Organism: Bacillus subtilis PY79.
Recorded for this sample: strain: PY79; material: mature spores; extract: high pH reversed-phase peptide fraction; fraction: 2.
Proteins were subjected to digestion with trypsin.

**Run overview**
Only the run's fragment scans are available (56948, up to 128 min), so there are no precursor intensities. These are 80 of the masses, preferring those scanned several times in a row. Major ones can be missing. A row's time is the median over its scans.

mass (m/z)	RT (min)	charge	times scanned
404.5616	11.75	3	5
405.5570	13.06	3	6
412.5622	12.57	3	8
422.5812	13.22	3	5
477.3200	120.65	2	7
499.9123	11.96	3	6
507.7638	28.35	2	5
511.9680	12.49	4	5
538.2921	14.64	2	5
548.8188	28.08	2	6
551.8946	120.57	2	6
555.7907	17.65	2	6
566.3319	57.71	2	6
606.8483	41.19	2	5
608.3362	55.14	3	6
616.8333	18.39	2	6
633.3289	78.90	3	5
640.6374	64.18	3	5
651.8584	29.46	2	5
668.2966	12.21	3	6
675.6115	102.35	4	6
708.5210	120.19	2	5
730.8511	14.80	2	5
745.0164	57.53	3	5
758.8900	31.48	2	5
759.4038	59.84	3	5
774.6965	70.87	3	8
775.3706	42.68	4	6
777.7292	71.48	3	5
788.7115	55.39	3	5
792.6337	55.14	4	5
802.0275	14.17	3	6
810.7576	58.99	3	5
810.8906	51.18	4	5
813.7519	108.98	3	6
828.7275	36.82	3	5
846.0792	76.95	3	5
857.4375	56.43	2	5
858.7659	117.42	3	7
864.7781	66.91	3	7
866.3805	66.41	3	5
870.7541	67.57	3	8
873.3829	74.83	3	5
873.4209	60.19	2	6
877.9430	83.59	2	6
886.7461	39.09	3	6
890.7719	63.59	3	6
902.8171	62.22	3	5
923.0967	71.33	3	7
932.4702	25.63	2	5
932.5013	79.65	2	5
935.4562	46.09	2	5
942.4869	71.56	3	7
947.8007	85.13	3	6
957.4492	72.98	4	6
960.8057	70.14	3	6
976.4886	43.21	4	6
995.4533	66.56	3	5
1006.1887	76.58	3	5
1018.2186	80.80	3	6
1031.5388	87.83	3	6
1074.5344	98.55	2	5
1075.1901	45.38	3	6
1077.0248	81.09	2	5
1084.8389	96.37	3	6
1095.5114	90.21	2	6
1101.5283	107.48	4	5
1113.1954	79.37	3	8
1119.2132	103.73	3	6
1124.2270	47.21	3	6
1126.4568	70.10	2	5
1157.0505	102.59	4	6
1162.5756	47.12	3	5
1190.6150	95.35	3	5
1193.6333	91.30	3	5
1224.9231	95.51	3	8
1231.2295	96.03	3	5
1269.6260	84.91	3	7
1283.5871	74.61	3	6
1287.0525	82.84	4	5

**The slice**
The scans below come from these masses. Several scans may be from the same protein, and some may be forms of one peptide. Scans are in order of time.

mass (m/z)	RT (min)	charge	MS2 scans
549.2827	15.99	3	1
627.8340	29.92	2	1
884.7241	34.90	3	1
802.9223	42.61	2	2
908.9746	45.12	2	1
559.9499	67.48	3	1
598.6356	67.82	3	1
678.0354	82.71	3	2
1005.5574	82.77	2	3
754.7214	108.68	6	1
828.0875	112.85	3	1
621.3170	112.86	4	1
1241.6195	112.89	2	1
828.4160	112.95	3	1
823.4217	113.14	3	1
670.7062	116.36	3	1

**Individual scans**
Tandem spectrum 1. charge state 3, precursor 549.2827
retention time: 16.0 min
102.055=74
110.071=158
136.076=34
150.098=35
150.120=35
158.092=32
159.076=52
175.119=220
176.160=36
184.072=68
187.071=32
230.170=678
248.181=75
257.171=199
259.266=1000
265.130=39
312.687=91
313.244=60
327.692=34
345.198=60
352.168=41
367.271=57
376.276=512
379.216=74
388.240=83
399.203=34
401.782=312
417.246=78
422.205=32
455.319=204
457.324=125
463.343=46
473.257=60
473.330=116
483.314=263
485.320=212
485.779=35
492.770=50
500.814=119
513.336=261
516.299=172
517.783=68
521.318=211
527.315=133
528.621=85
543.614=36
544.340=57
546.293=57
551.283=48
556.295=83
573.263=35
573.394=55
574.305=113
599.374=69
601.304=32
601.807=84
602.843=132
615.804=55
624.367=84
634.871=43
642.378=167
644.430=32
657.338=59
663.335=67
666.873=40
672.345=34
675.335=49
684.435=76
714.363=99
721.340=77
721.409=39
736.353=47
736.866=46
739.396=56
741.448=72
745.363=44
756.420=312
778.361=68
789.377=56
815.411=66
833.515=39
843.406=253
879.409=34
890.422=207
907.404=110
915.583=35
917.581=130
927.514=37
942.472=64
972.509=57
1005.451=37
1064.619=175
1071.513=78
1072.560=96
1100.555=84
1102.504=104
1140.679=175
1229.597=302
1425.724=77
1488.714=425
Top hit: [+229.1629]-GTRPDTNEEIER
Confidence: confident, 99%
Source protein: Elongation factor G (fusA, P80868)
Fragment ions: 102.055: imm(E), 158.092: y_1-NH3, 175.119: y_1, 230.170: whole tag, 312.687: b_4-NH3 2+, 388.240: b_2, 417.246: y_3, 527.315: b_3-NH3, 543.614: p-NH3 3+, 544.340: b_3, 546.293: y_4, 624.367: b_4-NH3, 663.335: b_10-NH3 2+, 675.335: y_5, 739.396: b_5-NH3, 756.420: b_5, 789.377: y_6, 890.422: y_7, 1005.451: y_8, 1072.560: a_8, 1100.555: b_8, 1102.504: y_9, 1229.597: b_9
Likely also present: [+229.1629]-DQTM[+15.9949]GEVEHK[+229.1629]/3 at m/z 549.95, with 376.276: y_1, 473.257: b_2, 513.336: y_2, 574.305: b_3, 642.378: y_3, 721.340: b_4, 741.448: y_4, 778.361: b_5, 907.404: b_6, 927.514: y_6

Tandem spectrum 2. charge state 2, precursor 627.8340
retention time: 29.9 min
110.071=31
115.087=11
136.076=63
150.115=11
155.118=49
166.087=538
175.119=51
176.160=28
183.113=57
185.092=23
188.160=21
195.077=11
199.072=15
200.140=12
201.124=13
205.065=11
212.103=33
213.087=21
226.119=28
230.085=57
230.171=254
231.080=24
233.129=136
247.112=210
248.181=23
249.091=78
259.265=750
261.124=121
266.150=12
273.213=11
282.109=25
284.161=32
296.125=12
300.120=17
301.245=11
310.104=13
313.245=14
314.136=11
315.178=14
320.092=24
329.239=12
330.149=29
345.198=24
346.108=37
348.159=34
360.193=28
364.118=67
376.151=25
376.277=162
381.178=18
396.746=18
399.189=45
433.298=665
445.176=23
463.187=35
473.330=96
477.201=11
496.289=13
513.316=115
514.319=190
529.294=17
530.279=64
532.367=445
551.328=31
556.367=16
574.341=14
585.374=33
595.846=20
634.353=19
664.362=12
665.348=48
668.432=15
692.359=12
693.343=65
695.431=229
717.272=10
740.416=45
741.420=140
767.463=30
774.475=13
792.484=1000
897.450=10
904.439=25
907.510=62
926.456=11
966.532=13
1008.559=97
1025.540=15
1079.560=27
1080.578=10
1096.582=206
Top hit: VM[+15.9949]TDPYVGK[+229.1629]
Confidence: confident, 99%
Source protein: Elongation factor G (fusA, P80868)
Fragment ions: 136.076: imm(Y), 183.113: b_2-CH4SO, 185.092: int(DP-CO), 213.087: int(DP), 230.171: whole tag, 231.080: int(M[+15.9949]T-H2O), 233.129: int(PY-CO), 247.112: b_2, 249.091: int(M[+15.9949]T), 261.124: int(PY), 284.161: b_3-CH4SO, 296.125: int(TDP-H2O), 314.136: int(TDP), 330.149: b_3-H2O, 346.108: int(M[+15.9949]TD-H2O), 348.159: b_3, 360.193: int(PYV), 364.118: int(M[+15.9949]TD), 376.151: int(DPY), 376.277: y_1, 396.746: y_5 2+, 399.189: b_4-CH4SO, 433.298: y_2, 445.176: b_4-H2O, 463.187: b_4, 477.201: int(TDPY), 532.367: y_3, 695.431: y_4, 792.484: y_5, 907.510: y_6, 1008.559: y_7

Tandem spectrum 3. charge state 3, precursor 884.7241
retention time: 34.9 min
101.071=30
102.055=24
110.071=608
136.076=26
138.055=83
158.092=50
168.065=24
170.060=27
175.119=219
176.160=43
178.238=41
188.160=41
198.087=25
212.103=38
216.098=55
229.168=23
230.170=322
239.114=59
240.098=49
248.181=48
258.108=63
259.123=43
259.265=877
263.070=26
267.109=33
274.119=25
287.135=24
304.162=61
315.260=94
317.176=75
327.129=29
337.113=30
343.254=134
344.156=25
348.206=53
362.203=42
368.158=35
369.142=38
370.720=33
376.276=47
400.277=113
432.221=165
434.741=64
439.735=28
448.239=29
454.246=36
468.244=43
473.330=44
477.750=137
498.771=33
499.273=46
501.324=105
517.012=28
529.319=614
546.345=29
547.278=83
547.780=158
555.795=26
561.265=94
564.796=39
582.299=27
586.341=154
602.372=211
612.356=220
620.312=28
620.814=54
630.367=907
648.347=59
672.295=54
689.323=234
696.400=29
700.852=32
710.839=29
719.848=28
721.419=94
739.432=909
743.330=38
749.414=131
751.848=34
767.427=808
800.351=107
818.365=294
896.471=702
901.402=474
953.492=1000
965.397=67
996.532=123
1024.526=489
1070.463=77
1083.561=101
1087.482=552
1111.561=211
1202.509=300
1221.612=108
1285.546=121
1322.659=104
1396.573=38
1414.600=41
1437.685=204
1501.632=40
Top hit: [+229.1629]-IGETHEGASQM[+15.9949]DWM[+15.9949]EQEQER
Confidence: confident, 99%
Source protein: Elongation factor G (fusA, P80868)
Fragment ions: 101.071: imm(Q), 102.055: imm(E), 110.071: imm(H), 158.092: y_1-NH3, 175.119: y_1, 198.087: int(SQ-H2O), 216.098: int(SQ), 230.170: whole tag, 239.114: int(TH), 240.098: int(EQ-H2O), 258.108: int(EQ), 263.070: int(M[+15.9949]D), 267.109: int(HE), 287.135: y_2-NH3, 304.162: y_2, 315.260: a_1, 343.254: b_1, 344.156: int(GASQ), 368.158: int(ETH), 400.277: b_2, 432.221: y_3, 439.735: b_6-H2O 2+, 468.244: b_7-H2O 2+, 501.324: a_3, 529.319: b_3, 547.278: b_9-H2O 2+, 561.265: y_4, 602.372: a_4, 612.356: b_4-H2O, 620.312: b_10 2+, 630.367: b_4, 672.295: y_5-NH3, 689.323: y_5, 739.432: a_5, 749.414: b_5-H2O, 767.427: b_5, 800.351: y_6-H2O, 818.365: y_6, 896.471: b_6, 901.402: y_7-CH4SO, 953.492: b_7, 965.397: y_7, 996.532: a_8, 1024.526: b_8, 1083.561: a_9, 1087.482: y_8-CH4SO, 1111.561: b_9, 1202.509: y_9-CH4SO, 1221.612: b_10-H2O, 1322.659: b_11-CH4SO, 1437.685: b_12-CH4SO

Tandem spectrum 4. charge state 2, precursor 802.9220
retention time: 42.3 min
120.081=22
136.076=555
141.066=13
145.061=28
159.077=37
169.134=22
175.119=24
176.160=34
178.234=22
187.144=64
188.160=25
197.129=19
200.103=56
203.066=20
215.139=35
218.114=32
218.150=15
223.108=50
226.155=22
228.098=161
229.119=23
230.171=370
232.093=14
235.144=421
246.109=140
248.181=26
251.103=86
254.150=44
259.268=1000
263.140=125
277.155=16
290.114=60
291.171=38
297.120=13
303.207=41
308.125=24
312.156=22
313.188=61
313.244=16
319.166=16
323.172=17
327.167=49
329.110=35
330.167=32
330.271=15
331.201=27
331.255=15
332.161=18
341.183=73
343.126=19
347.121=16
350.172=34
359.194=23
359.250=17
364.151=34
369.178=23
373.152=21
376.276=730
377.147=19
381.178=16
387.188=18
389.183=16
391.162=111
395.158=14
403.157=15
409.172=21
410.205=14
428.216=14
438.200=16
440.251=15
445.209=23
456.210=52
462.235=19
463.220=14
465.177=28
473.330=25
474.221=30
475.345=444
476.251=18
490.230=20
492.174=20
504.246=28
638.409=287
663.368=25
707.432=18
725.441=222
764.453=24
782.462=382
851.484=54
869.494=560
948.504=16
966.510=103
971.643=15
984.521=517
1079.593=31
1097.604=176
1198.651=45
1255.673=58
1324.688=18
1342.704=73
Top hit: VYSGTLDSGSYVK[+229.1629]
Confidence: confident, 99%
Source protein: Elongation factor G (fusA, P80868)
Fragment ions: 136.076: imm(Y), 141.066: int(GT-H2O), 145.061: int(SG), 159.077: int(GT), 187.144: int(TL-CO), 197.129: int(TL-H2O), 203.066: int(DS), 215.139: int(TL), 223.108: int(YS-CO), 228.098: int(SGT-H2O), 229.119: int(LD), 230.171: whole tag, 232.093: int(SGS), 235.144: a_2, 246.109: int(SGT), 251.103: int(YS), 263.140: b_2, 290.114: int(YSG-H2O), 308.125: int(YSG), 312.156: int(TLD-H2O), 330.167: int(TLD), 332.161: b_3-H2O, 347.121: int(DSGS), 350.172: b_3, 359.194: int(SGTL), 359.250: y_1-NH3, 376.276: y_1, 387.188: int(GTLD), 389.183: b_4-H2O, 395.158: int(SGSY), 409.172: int(YSGT), 475.345: y_2, 490.230: b_5-H2O, 638.409: y_3, 707.432: y_4-H2O, 725.441: y_4, 764.453: y_5-H2O, 782.462: y_5, 851.484: y_6-H2O, 869.494: y_6, 966.510: y_7-H2O, 984.521: y_7, 1079.593: y_8-H2O, 1097.604: y_8, 1198.651: y_9, 1255.673: y_10, 1324.688: y_11-H2O, 1342.704: y_11

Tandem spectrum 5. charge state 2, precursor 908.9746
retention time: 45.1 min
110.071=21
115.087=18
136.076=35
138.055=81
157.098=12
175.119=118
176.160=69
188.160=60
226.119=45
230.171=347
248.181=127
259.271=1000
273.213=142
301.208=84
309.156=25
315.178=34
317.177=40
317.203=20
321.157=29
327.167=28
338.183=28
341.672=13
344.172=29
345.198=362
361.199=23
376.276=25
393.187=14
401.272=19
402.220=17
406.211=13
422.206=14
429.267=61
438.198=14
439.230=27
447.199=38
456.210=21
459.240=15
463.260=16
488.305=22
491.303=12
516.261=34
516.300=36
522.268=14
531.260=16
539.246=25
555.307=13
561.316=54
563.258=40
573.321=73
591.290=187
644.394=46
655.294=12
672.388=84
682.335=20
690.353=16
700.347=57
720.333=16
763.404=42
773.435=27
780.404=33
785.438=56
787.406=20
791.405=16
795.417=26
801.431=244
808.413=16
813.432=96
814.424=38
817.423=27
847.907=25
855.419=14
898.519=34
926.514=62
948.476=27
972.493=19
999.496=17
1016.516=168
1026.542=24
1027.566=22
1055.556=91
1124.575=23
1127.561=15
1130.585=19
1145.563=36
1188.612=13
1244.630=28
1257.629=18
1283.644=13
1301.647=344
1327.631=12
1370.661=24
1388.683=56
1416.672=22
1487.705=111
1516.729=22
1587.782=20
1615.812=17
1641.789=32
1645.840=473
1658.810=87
Top hit: [+229.1629]-AQSGVEPQTETVWR
Confidence: confident, 99%
Source protein: Elongation factor G (fusA, P80868)
Fragment ions: 175.119: y_1, 230.171: whole tag, 273.213: a_1, 301.208: b_1, 309.156: int(PQT-H2O), 327.167: int(PQT), 344.172: y_2-NH3, 361.199: y_2, 401.272: a_2, 429.267: b_2, 456.210: int(EPQT), 488.305: a_3, 516.300: b_3, 555.307: b_4-H2O, 561.316: y_4, 573.321: b_4, 644.394: a_5, 672.388: b_5, 690.353: y_5, 773.435: a_6, 791.405: y_6, 801.431: b_6, 999.496: y_8-NH3, 1016.516: y_8, 1026.542: b_8, 1145.563: y_9, 1244.630: y_10, 1283.644: y_11-H2O, 1301.647: y_11, 1370.661: y_12-H2O, 1388.683: y_12, 1516.729: y_13

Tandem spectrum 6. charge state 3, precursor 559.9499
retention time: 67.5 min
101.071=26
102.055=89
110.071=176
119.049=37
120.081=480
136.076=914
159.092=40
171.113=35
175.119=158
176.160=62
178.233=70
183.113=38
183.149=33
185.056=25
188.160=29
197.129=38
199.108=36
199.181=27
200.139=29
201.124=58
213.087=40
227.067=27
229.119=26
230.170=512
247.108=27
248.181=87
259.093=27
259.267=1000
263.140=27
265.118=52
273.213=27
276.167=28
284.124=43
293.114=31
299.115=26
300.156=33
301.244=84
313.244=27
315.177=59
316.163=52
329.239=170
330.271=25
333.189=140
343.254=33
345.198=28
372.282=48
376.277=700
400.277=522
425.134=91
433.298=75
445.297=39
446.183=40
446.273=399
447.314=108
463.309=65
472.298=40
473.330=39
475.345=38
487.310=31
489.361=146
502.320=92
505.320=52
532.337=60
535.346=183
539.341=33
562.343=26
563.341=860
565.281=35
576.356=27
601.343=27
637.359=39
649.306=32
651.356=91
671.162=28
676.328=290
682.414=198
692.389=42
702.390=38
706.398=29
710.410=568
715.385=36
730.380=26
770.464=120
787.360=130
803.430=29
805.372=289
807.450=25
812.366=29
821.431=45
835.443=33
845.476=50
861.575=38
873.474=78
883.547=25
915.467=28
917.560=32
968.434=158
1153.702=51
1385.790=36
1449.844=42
Top hit: [+229.1629]-VAYFYEDDLGTR
Confidence: confident, 99%
Source protein: Elongation factor G (fusA, P80868)
Fragment ions: 102.055: imm(E), 120.081: imm(F), 136.076: imm(Y), 171.113: int(LG), 175.119: y_1, 201.124: int(DL-CO), 229.119: int(DL), 230.170: whole tag, 265.118: int(YE-CO), 276.167: y_2, 293.114: int(YE), 301.244: a_1, 315.177: y_3-H2O, 316.163: y_3-NH3, 329.239: b_1, 333.189: y_3, 372.282: a_2, 400.277: b_2, 446.273: y_4, 535.346: a_3, 563.341: b_3, 676.328: y_6, 682.414: a_4, 710.410: b_4, 787.360: y_7-H2O, 805.372: y_7, 845.476: a_5, 873.474: b_5, 968.434: y_8

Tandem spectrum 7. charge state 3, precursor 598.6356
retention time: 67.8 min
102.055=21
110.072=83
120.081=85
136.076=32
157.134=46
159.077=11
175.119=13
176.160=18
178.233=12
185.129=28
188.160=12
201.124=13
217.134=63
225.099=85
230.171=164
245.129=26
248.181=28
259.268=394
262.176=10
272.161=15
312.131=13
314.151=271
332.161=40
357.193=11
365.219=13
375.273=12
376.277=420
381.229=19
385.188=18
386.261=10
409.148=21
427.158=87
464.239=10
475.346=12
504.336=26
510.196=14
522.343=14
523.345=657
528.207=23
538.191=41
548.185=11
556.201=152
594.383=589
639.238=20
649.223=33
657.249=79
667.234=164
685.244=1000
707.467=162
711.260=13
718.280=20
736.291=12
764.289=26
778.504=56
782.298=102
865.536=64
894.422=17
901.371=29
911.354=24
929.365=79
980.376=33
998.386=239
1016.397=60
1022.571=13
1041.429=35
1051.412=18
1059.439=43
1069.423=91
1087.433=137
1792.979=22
Top hit: HSSDEEPFSALAFK[+229.1629]
Confidence: confident, 99%
Source protein: Elongation factor G (fusA, P80868)
Fragment ions: 102.055: imm(E), 110.072: imm(H), 120.081: imm(F), 157.134: int(AL-CO), 159.077: int(SA), 185.129: int(AL), 217.134: int(PF-CO), 225.099: b_2, 230.171: whole tag, 245.129: int(PF), 262.176: y_2 2+, 272.161: int(SAL), 312.131: b_3, 314.151: int(PFS-H2O), 332.161: int(PFS), 376.277: y_1, 409.148: b_4-H2O, 427.158: b_4, 523.345: y_2, 528.207: a_5, 538.191: b_5-H2O, 556.201: b_5, 594.383: y_3, 657.249: a_6, 667.234: b_6-H2O, 685.244: b_6, 707.467: y_4, 764.289: b_7-H2O, 778.504: y_5, 782.298: b_7, 865.536: y_6, 901.371: a_8, 911.354: b_8-H2O, 929.365: b_8, 998.386: b_9-H2O, 1016.397: b_9, 1059.439: a_10, 1069.423: b_10-H2O, 1087.433: b_10

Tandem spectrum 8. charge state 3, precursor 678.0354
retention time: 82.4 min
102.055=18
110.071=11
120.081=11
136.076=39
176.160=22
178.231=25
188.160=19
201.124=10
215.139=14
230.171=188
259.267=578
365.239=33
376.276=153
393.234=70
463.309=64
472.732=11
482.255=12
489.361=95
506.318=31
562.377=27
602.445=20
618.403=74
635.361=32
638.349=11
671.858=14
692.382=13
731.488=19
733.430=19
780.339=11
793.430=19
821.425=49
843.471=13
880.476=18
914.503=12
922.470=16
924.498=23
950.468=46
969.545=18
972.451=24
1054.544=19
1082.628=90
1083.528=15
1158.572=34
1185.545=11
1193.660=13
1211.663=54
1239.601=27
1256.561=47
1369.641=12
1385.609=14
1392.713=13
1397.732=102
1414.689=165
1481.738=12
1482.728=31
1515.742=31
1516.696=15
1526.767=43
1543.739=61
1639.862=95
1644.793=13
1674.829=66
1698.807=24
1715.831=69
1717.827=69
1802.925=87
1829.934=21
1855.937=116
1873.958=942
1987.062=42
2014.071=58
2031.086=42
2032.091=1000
Top hit: [+229.1629]-YLEGEEITIDELK[+229.1629], carrying a sodium ion in place of a proton (+21.982 Da) at an undetermined site
Confidence: probable, 90%
Source protein: Elongation factor G (fusA, P80868)
Fragment ions: 102.055: imm(E), 136.076: imm(Y), 230.171: whole tag, 365.239: a_1, 376.276: y_1, 393.234: b_1, 489.361: y_2, 506.318: b_2, 618.403: y_3, 635.361: b_3, 692.382: b_4, 793.430: a_5, 821.425: b_5, 922.470: a_6, 950.468: b_6, 969.545: y_6, 1082.628: y_7, 1193.660: y_8-H2O, 1211.663: y_8, 1397.732: y_10, 1414.689: b_10, 1515.742: a_11, 1526.767: y_11, 1543.739: b_11, 1639.862: y_12, 2032.091: p

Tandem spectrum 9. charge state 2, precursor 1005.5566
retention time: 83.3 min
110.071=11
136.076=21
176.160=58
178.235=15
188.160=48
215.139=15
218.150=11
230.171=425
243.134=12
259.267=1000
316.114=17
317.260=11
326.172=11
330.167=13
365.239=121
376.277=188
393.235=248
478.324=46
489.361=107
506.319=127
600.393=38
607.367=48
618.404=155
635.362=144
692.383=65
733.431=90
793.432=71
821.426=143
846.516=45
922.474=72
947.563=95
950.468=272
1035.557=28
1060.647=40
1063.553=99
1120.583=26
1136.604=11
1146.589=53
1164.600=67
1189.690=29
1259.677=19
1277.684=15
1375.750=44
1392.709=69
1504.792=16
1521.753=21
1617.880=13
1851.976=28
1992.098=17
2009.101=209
Against scan 8, this peptide measures about 21.99 Da lighter. Shared peaks include scan 8's b_2, b_3, b_4, b_5, b_6, y_1, y_2 and y_3. Moved by the same mass: that scan's b_10 to 1392.709, b_11 to 1521.753, y_6 to 947.563, y_7 to 1060.647, y_8 to 1189.690.
Top hit: [+229.1629]-YLEGEEITIDELK[+229.1629]
Confidence: confident, 99%
Source protein: Elongation factor G (fusA, P80868)
Fragment ions: 136.076: imm(Y), 215.139: int(IT), 230.171: whole tag, 243.134: int(LE), 316.114: int(EGE), 330.167: int(TID), 365.239: a_1, 376.277: y_1, 393.235: b_1, 478.324: a_2, 489.361: y_2, 506.319: b_2, 600.393: y_3-H2O, 607.367: a_3, 618.404: y_3, 635.362: b_3, 692.383: b_4, 733.431: y_4, 793.432: a_5, 821.426: b_5, 846.516: y_5, 922.474: a_6, 947.563: y_6, 950.468: b_6, 1035.557: a_7, 1060.647: y_7, 1063.553: b_7, 1136.604: a_8, 1146.589: b_8-H2O, 1164.600: b_8, 1189.690: y_8, 1259.677: b_9-H2O, 1277.684: b_9, 1375.750: y_10, 1392.709: b_10, 1504.792: y_11, 1521.753: b_11, 1617.880: y_12

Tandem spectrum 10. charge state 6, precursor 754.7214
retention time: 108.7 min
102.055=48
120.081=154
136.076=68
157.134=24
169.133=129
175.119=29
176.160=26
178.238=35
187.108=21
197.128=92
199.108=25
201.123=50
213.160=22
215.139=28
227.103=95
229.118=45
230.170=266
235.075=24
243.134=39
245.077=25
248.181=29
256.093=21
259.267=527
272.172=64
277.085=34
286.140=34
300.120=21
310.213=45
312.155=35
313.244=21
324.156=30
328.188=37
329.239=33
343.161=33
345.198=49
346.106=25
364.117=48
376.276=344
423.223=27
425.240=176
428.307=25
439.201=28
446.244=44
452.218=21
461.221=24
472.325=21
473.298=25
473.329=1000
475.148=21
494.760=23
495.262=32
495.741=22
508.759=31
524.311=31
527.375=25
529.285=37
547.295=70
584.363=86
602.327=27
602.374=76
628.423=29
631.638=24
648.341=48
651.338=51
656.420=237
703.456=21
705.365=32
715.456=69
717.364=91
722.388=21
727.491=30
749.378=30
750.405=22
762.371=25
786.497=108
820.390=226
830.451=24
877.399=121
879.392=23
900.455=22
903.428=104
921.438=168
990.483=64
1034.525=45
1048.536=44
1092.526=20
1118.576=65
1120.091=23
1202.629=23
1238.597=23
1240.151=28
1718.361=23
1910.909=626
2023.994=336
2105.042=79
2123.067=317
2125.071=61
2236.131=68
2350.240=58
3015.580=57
Top hit: [+229.1629]-DTTTGDTLC[+57.0215]DEK[+229.1629]DLVILESM[+15.9949]EFPEPVIDVAIEPK[+229.1629]
Confidence: probable, 90%
Source protein: Elongation factor G (fusA, P80868)
Fragment ions: 102.055: imm(E), 120.081: imm(F), 169.133: int(PV-CO), 197.128: int(PV), 199.108: int(PE-CO), 201.123: int(DL-CO), 213.160: int(LV), 215.139: int(TL), 227.103: int(PE), 229.118: int(DL), 230.170: whole tag, 235.075: int(SM[+15.9949]), 243.134: int(LE), 245.077: int(DE), 277.085: int(M[+15.9949]E), 286.140: int(DVA), 310.213: int(PVI), 324.156: int(PEP), 328.188: int(DLV), 345.198: b_1, 346.106: int(ESM[+15.9949]-H2O), 364.117: int(ESM[+15.9949]), 376.276: y_1, 423.223: int(PEPV), 425.240: int(PVID), 446.244: b_2, 473.329: y_2, 524.311: int(PVIDV), 529.285: b_3-H2O, 547.295: b_3, 584.363: y_3-H2O, 602.374: y_3, 648.341: b_4, 651.338: int(PEPVID), 705.365: b_5, 715.456: y_4, 717.364: int(DEK[+229.1629]D), 762.371: int(C[+57.0215]DEK[+229.1629]), 786.497: y_5, 820.390: b_6, 903.428: b_7-H2O, 921.438: b_7, 1034.525: b_8, 1118.576: b_16 2+, 1910.909: b_13, 2023.994: b_14, 2105.042: b_15-H2O, 2123.067: b_15, 2236.131: b_16

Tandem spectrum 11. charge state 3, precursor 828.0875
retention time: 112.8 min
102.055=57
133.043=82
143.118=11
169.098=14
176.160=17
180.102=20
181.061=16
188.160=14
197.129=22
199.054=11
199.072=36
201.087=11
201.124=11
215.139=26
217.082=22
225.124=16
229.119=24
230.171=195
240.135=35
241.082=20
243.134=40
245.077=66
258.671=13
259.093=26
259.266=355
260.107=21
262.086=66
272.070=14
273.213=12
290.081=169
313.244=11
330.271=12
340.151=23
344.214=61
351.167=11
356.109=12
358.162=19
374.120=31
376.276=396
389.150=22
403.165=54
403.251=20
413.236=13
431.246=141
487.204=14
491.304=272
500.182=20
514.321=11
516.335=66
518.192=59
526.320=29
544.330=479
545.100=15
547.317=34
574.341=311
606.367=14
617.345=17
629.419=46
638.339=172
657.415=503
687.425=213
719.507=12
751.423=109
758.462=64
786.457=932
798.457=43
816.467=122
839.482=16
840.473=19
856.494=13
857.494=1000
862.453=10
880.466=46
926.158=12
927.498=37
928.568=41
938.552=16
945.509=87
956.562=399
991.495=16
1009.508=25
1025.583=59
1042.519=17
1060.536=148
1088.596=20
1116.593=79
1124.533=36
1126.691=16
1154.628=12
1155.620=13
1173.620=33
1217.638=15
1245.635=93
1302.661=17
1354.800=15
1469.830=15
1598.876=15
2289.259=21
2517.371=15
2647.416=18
Top hit: [+229.1629]-NSLIEAVC[+57.0215]ELDEELM[+15.9949]DK[+229.1629]
Confidence: confident, 99%
Source protein: Elongation factor G (fusA, P80868)
Fragment ions: 102.055: imm(E), 133.043: imm(C(cam)), 201.087: int(EA), 201.124: int(SL), 215.139: int(IE-CO), 217.082: int(DE-CO), 225.124: int(IE-H2O), 229.119: int(LD), 230.171: whole tag, 241.082: int(EE-H2O), 243.134: int(IE), 245.077: int(DE), 259.093: int(EE), 260.107: int(VC[+57.0215]), 262.086: int(C[+57.0215]E-CO), 272.070: int(C[+57.0215]E-H2O), 290.081: int(C[+57.0215]E), 340.151: int(ELD-H2O), 344.214: b_1, 356.109: int(DEE-H2O), 358.162: int(ELD), 374.120: int(DEE), 376.276: y_1, 389.150: int(VC[+57.0215]E), 403.165: int(C[+57.0215]EL), 403.251: a_2, 413.236: b_2-H2O, 431.246: b_2, 487.204: int(ELDE), 491.304: y_2, 516.335: a_3, 518.192: int(C[+57.0215]ELD), 526.320: b_3-H2O, 544.330: b_3, 574.341: y_3-CH4SO, 629.419: a_4, 638.339: y_3, 657.415: b_4, 687.425: y_4-CH4SO, 751.423: y_4, 758.462: a_5, 786.457: b_5, 816.467: y_5-CH4SO, 839.482: b_6-H2O, 840.473: b_6-NH3, 857.494: b_6, 862.453: y_5-H2O, 880.466: y_5, 928.568: a_7, 938.552: b_7-H2O, 945.509: y_6-CH4SO, 956.562: b_7, 991.495: y_6-H2O, 1009.508: y_6, 1060.536: y_7-CH4SO, 1088.596: a_8, 1116.593: b_8, 1124.533: y_7, 1173.620: y_8-CH4SO, 1217.638: a_9, 1245.635: b_9, 1302.661: y_9-CH4SO

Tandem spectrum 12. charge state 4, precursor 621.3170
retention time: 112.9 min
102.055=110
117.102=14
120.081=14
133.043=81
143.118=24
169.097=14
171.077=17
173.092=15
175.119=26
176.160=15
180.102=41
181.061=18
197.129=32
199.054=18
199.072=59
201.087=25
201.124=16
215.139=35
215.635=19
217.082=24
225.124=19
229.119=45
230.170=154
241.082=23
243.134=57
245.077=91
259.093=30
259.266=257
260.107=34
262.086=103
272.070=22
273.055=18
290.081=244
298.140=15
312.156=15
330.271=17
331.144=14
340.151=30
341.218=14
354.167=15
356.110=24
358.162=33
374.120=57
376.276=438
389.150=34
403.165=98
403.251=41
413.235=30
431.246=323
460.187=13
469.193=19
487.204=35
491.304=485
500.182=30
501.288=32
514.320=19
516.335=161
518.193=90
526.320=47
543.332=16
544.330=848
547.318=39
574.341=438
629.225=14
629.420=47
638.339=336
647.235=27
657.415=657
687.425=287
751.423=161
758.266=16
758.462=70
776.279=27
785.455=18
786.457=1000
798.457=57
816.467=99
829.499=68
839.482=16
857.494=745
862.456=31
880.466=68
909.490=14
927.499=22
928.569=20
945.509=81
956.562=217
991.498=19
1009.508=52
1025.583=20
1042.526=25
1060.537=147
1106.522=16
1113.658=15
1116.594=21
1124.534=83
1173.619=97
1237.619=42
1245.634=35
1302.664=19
The same neutral mass as scan 11, in a different charge state and at about the same time. Shared peaks include that scan's b_9, y_1, y_2, y_3, y_4, y_5, y_6 and y_7.
Top hit: [+229.1629]-NSLIEAVC[+57.0215]ELDEELM[+15.9949]DK[+229.1629]
Confidence: confident, 99%
Source protein: Elongation factor G (fusA, P80868)
Fragment ions: 102.055: imm(E), 133.043: imm(C(cam)), 173.092: int(EA-CO), 201.087: int(EA), 201.124: int(SL), 215.139: int(IE-CO), 217.082: int(DE-CO), 225.124: int(IE-H2O), 229.119: int(LD), 230.170: whole tag, 241.082: int(EE-H2O), 243.134: int(IE), 245.077: int(DE), 259.093: int(EE), 260.107: int(VC[+57.0215]), 262.086: int(C[+57.0215]E-CO), 272.070: int(C[+57.0215]E-H2O), 290.081: int(C[+57.0215]E), 331.144: int(AVC[+57.0215]), 340.151: int(ELD-H2O), 356.110: int(DEE-H2O), 358.162: int(ELD), 374.120: int(DEE), 376.276: y_1, 389.150: int(VC[+57.0215]E), 403.165: int(C[+57.0215]EL), 403.251: a_2, 413.235: b_2-H2O, 431.246: b_2, 460.187: int(EAVC[+57.0215]), 487.204: int(ELDE), 491.304: y_2, 516.335: a_3, 518.193: int(C[+57.0215]ELD), 526.320: b_3-H2O, 544.330: b_3, 574.341: y_3-CH4SO, 629.420: a_4, 638.339: y_3, 657.415: b_4, 687.425: y_4-CH4SO, 751.423: y_4, 758.462: a_5, 786.457: b_5, 816.467: y_5-CH4SO, 829.499: a_6, 839.482: b_6-H2O, 857.494: b_6, 862.456: y_5-H2O, 880.466: y_5, 928.569: a_7, 945.509: y_6-CH4SO, 956.562: b_7, 991.498: y_6-H2O, 1009.508: y_6, 1060.537: y_7-CH4SO, 1106.522: y_7-H2O, 1116.594: b_8, 1124.534: y_7, 1173.619: y_8-CH4SO, 1237.619: y_8, 1245.634: b_9, 1302.664: y_9-CH4SO

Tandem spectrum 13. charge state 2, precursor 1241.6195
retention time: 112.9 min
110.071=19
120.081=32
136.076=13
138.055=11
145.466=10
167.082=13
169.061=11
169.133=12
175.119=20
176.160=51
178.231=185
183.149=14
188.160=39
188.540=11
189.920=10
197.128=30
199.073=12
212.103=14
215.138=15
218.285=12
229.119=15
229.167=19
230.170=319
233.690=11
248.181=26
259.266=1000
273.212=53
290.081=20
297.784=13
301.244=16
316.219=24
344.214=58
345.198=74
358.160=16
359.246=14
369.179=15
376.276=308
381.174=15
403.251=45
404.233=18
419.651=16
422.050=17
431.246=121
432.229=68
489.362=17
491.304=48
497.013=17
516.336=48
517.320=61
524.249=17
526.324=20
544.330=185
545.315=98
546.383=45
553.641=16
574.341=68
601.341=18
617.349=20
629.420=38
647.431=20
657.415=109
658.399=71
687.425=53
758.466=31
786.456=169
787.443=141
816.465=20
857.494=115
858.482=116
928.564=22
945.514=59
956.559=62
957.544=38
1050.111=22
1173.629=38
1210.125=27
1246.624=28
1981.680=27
The same neutral mass as scan 12, in a different charge state and at about the same time. The peaks in common include scan 12's b_2, b_3, b_4, b_5, b_6, b_7, y_1 and y_2.
Top hit: [+229.1629]-NSLIEAVC[+57.0215]ELDEELM[+15.9949]DK[+229.1629]
Confidence: probable, 90%
Source protein: Elongation factor G (fusA, P80868)
Fragment ions: 230.170: whole tag, 316.219: a_1, 344.214: b_1, 358.160: int(ELD), 359.246: y_1-NH3, 376.276: y_1, 403.251: a_2, 431.246: b_2, 491.304: y_2, 516.336: a_3, 526.324: b_3-H2O, 544.330: b_3, 574.341: y_3-CH4SO, 629.420: a_4, 657.415: b_4, 687.425: y_4-CH4SO, 758.466: a_5, 786.456: b_5, 816.465: y_5-CH4SO, 857.494: b_6, 928.564: a_7, 945.514: y_6-CH4SO, 956.559: b_7, 1173.629: y_8-CH4SO

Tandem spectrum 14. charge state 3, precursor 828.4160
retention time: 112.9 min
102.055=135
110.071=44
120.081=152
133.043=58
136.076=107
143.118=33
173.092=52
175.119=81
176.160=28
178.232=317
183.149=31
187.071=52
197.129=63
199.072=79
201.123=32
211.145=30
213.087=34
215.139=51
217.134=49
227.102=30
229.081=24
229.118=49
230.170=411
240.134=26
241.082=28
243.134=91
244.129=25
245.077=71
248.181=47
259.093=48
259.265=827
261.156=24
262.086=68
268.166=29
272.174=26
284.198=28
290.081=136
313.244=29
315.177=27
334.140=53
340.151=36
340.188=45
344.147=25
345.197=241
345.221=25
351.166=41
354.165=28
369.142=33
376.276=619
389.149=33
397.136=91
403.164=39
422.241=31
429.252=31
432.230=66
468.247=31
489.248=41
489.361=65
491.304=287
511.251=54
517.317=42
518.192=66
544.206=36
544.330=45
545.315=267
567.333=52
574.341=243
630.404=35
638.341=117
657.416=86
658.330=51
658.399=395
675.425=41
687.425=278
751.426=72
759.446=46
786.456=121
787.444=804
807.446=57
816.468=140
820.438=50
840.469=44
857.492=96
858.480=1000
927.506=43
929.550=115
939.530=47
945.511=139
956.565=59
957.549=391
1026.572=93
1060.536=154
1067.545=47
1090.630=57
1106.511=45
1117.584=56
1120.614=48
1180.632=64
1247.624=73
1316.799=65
Compared with scan 11, this peptide measures about 0.99 Da heavier. The peaks in common include that scan's y_1, y_2, y_3 and y_4. Shifted by that mass: that scan's b_1 to 345.197, b_2 to 432.230, b_3 to 545.315, b_4 to 658.399, b_5 to 787.444.
Top hit: [+229.1629]-N[+0.9840]SLIEAVC[+57.0215]ELDEELM[+15.9949]DK[+229.1629]
Confidence: confident, 99%
Source protein: Elongation factor G (fusA, P80868)
Fragment ions: 102.055: imm(E), 133.043: imm(C(cam)), 201.123: int(SL), 215.139: int(IE-CO), 229.118: int(LD), 230.170: whole tag, 241.082: int(EE-H2O), 243.134: int(IE), 245.077: int(DE), 259.093: int(EE), 262.086: int(C[+57.0215]E-CO), 290.081: int(C[+57.0215]E), 345.197: b_1, 376.276: y_1, 389.149: int(VC[+57.0215]E), 403.164: int(C[+57.0215]EL), 432.230: b_2, 491.304: y_2, 517.317: a_3, 518.192: int(C[+57.0215]ELD), 545.315: b_3, 574.341: y_3-CH4SO, 630.404: a_4, 638.341: y_3, 658.399: b_4, 687.425: y_4-CH4SO, 751.426: y_4, 759.446: a_5, 787.444: b_5, 816.468: y_5-CH4SO, 840.469: b_6-H2O, 858.480: b_6, 929.550: a_7, 939.530: b_7-H2O, 945.511: y_6-CH4SO, 957.549: b_7, 1060.536: y_7-CH4SO, 1117.584: b_8

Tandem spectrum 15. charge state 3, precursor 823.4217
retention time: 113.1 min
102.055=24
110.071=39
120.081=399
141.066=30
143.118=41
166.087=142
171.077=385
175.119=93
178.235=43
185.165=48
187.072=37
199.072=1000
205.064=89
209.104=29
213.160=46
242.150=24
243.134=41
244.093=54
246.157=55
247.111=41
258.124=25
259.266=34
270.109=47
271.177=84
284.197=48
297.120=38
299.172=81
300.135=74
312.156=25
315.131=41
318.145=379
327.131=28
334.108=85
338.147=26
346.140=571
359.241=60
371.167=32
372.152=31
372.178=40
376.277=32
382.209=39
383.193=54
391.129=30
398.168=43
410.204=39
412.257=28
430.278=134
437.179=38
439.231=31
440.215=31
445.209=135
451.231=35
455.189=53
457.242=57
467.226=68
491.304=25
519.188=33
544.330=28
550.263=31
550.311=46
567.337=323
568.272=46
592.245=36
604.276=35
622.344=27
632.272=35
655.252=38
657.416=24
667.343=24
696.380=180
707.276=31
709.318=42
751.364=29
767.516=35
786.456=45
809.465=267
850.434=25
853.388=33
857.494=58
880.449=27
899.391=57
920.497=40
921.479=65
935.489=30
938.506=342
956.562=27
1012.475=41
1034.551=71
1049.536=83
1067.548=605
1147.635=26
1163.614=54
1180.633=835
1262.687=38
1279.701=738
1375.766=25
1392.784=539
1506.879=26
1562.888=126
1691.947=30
Top hit: not identified

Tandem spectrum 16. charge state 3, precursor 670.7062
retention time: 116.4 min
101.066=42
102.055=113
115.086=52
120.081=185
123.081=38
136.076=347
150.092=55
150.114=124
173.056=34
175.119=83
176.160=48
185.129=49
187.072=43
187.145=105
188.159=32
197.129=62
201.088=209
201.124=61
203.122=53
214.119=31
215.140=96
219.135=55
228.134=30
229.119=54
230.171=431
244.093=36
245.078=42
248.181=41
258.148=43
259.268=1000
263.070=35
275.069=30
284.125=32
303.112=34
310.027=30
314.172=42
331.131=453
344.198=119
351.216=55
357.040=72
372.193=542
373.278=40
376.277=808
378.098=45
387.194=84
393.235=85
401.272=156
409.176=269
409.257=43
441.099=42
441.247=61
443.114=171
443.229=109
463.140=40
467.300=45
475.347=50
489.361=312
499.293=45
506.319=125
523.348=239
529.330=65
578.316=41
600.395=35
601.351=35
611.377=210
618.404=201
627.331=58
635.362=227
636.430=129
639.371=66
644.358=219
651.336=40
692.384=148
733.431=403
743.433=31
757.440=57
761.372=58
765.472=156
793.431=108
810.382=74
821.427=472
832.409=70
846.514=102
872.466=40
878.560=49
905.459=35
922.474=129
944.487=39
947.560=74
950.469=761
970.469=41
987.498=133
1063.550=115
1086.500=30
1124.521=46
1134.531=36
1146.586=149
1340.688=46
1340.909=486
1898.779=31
The same neutral mass as scan 9, in a different charge state, but 33 min later. Recurring here: scan 9's b_6, b_7, y_1, y_2, y_3, y_4, y_5 and y_6.
Top hit: [+229.1629]-YLEGEEITIDELK[+229.1629]
Confidence: confident, 99%
Source protein: Elongation factor G (fusA, P80868)
Fragment ions: 102.055: imm(E), 136.076: imm(Y), 230.171: whole tag, 376.277: y_1, 393.235: b_1, 489.361: y_2, 506.319: b_2, 600.395: y_3-H2O, 618.404: y_3, 635.362: b_3, 692.384: b_4, 733.431: y_4, 793.431: a_5, 821.427: b_5, 846.514: y_5, 922.474: a_6, 947.560: y_6, 950.469: b_6, 1063.550: b_7, 1146.586: b_8-H2O

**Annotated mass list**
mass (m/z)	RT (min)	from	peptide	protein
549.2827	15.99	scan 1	[+229.1629]-GTRPDTNEEIER	fusA
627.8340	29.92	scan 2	VM[+15.9949]TDPYVGK[+229.1629]	fusA
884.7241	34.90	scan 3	[+229.1629]-IGETHEGASQM[+15.9949]DWM[+15.9949]EQEQER	fusA
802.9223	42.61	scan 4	VYSGTLDSGSYVK[+229.1629]	fusA
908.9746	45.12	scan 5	[+229.1629]-AQSGVEPQTETVWR	fusA
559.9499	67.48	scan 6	[+229.1629]-VAYFYEDDLGTR	fusA
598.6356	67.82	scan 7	HSSDEEPFSALAFK[+229.1629]	fusA
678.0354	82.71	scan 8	[+229.1629]-YLEGEEITIDELK[+229.1629] and a sodium ion in place of a proton (+21.982 Da), position not fixed by the fragments	fusA
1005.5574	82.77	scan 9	[+229.1629]-YLEGEEITIDELK[+229.1629]	fusA
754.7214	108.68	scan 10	[+229.1629]-DTTTGDTLC[+57.0215]DEK[+229.1629]DLVILESM[+15.9949]EFPEPVIDVAIEPK[+229.1629]	fusA
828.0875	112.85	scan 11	[+229.1629]-NSLIEAVC[+57.0215]ELDEELM[+15.9949]DK[+229.1629]	fusA
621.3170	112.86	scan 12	[+229.1629]-NSLIEAVC[+57.0215]ELDEELM[+15.9949]DK[+229.1629]	fusA
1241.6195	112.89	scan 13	[+229.1629]-NSLIEAVC[+57.0215]ELDEELM[+15.9949]DK[+229.1629]	fusA
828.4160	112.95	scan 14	[+229.1629]-N[+0.9840]SLIEAVC[+57.0215]ELDEELM[+15.9949]DK[+229.1629]	fusA
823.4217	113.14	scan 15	unknown	-
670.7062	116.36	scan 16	[+229.1629]-YLEGEEITIDELK[+229.1629]	fusA

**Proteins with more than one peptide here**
- Scans 1, 2, 3, 4, 5, 6, 7, 8, 9, 10, 11, 12, 13, 14 and 16: 10 peptides of Elongation factor G (fusA, P80868). These scans cover residues 40-59, 108-121, 182-193, 212-241, 289-323, 329-341 and 381-414 of its 692 residues.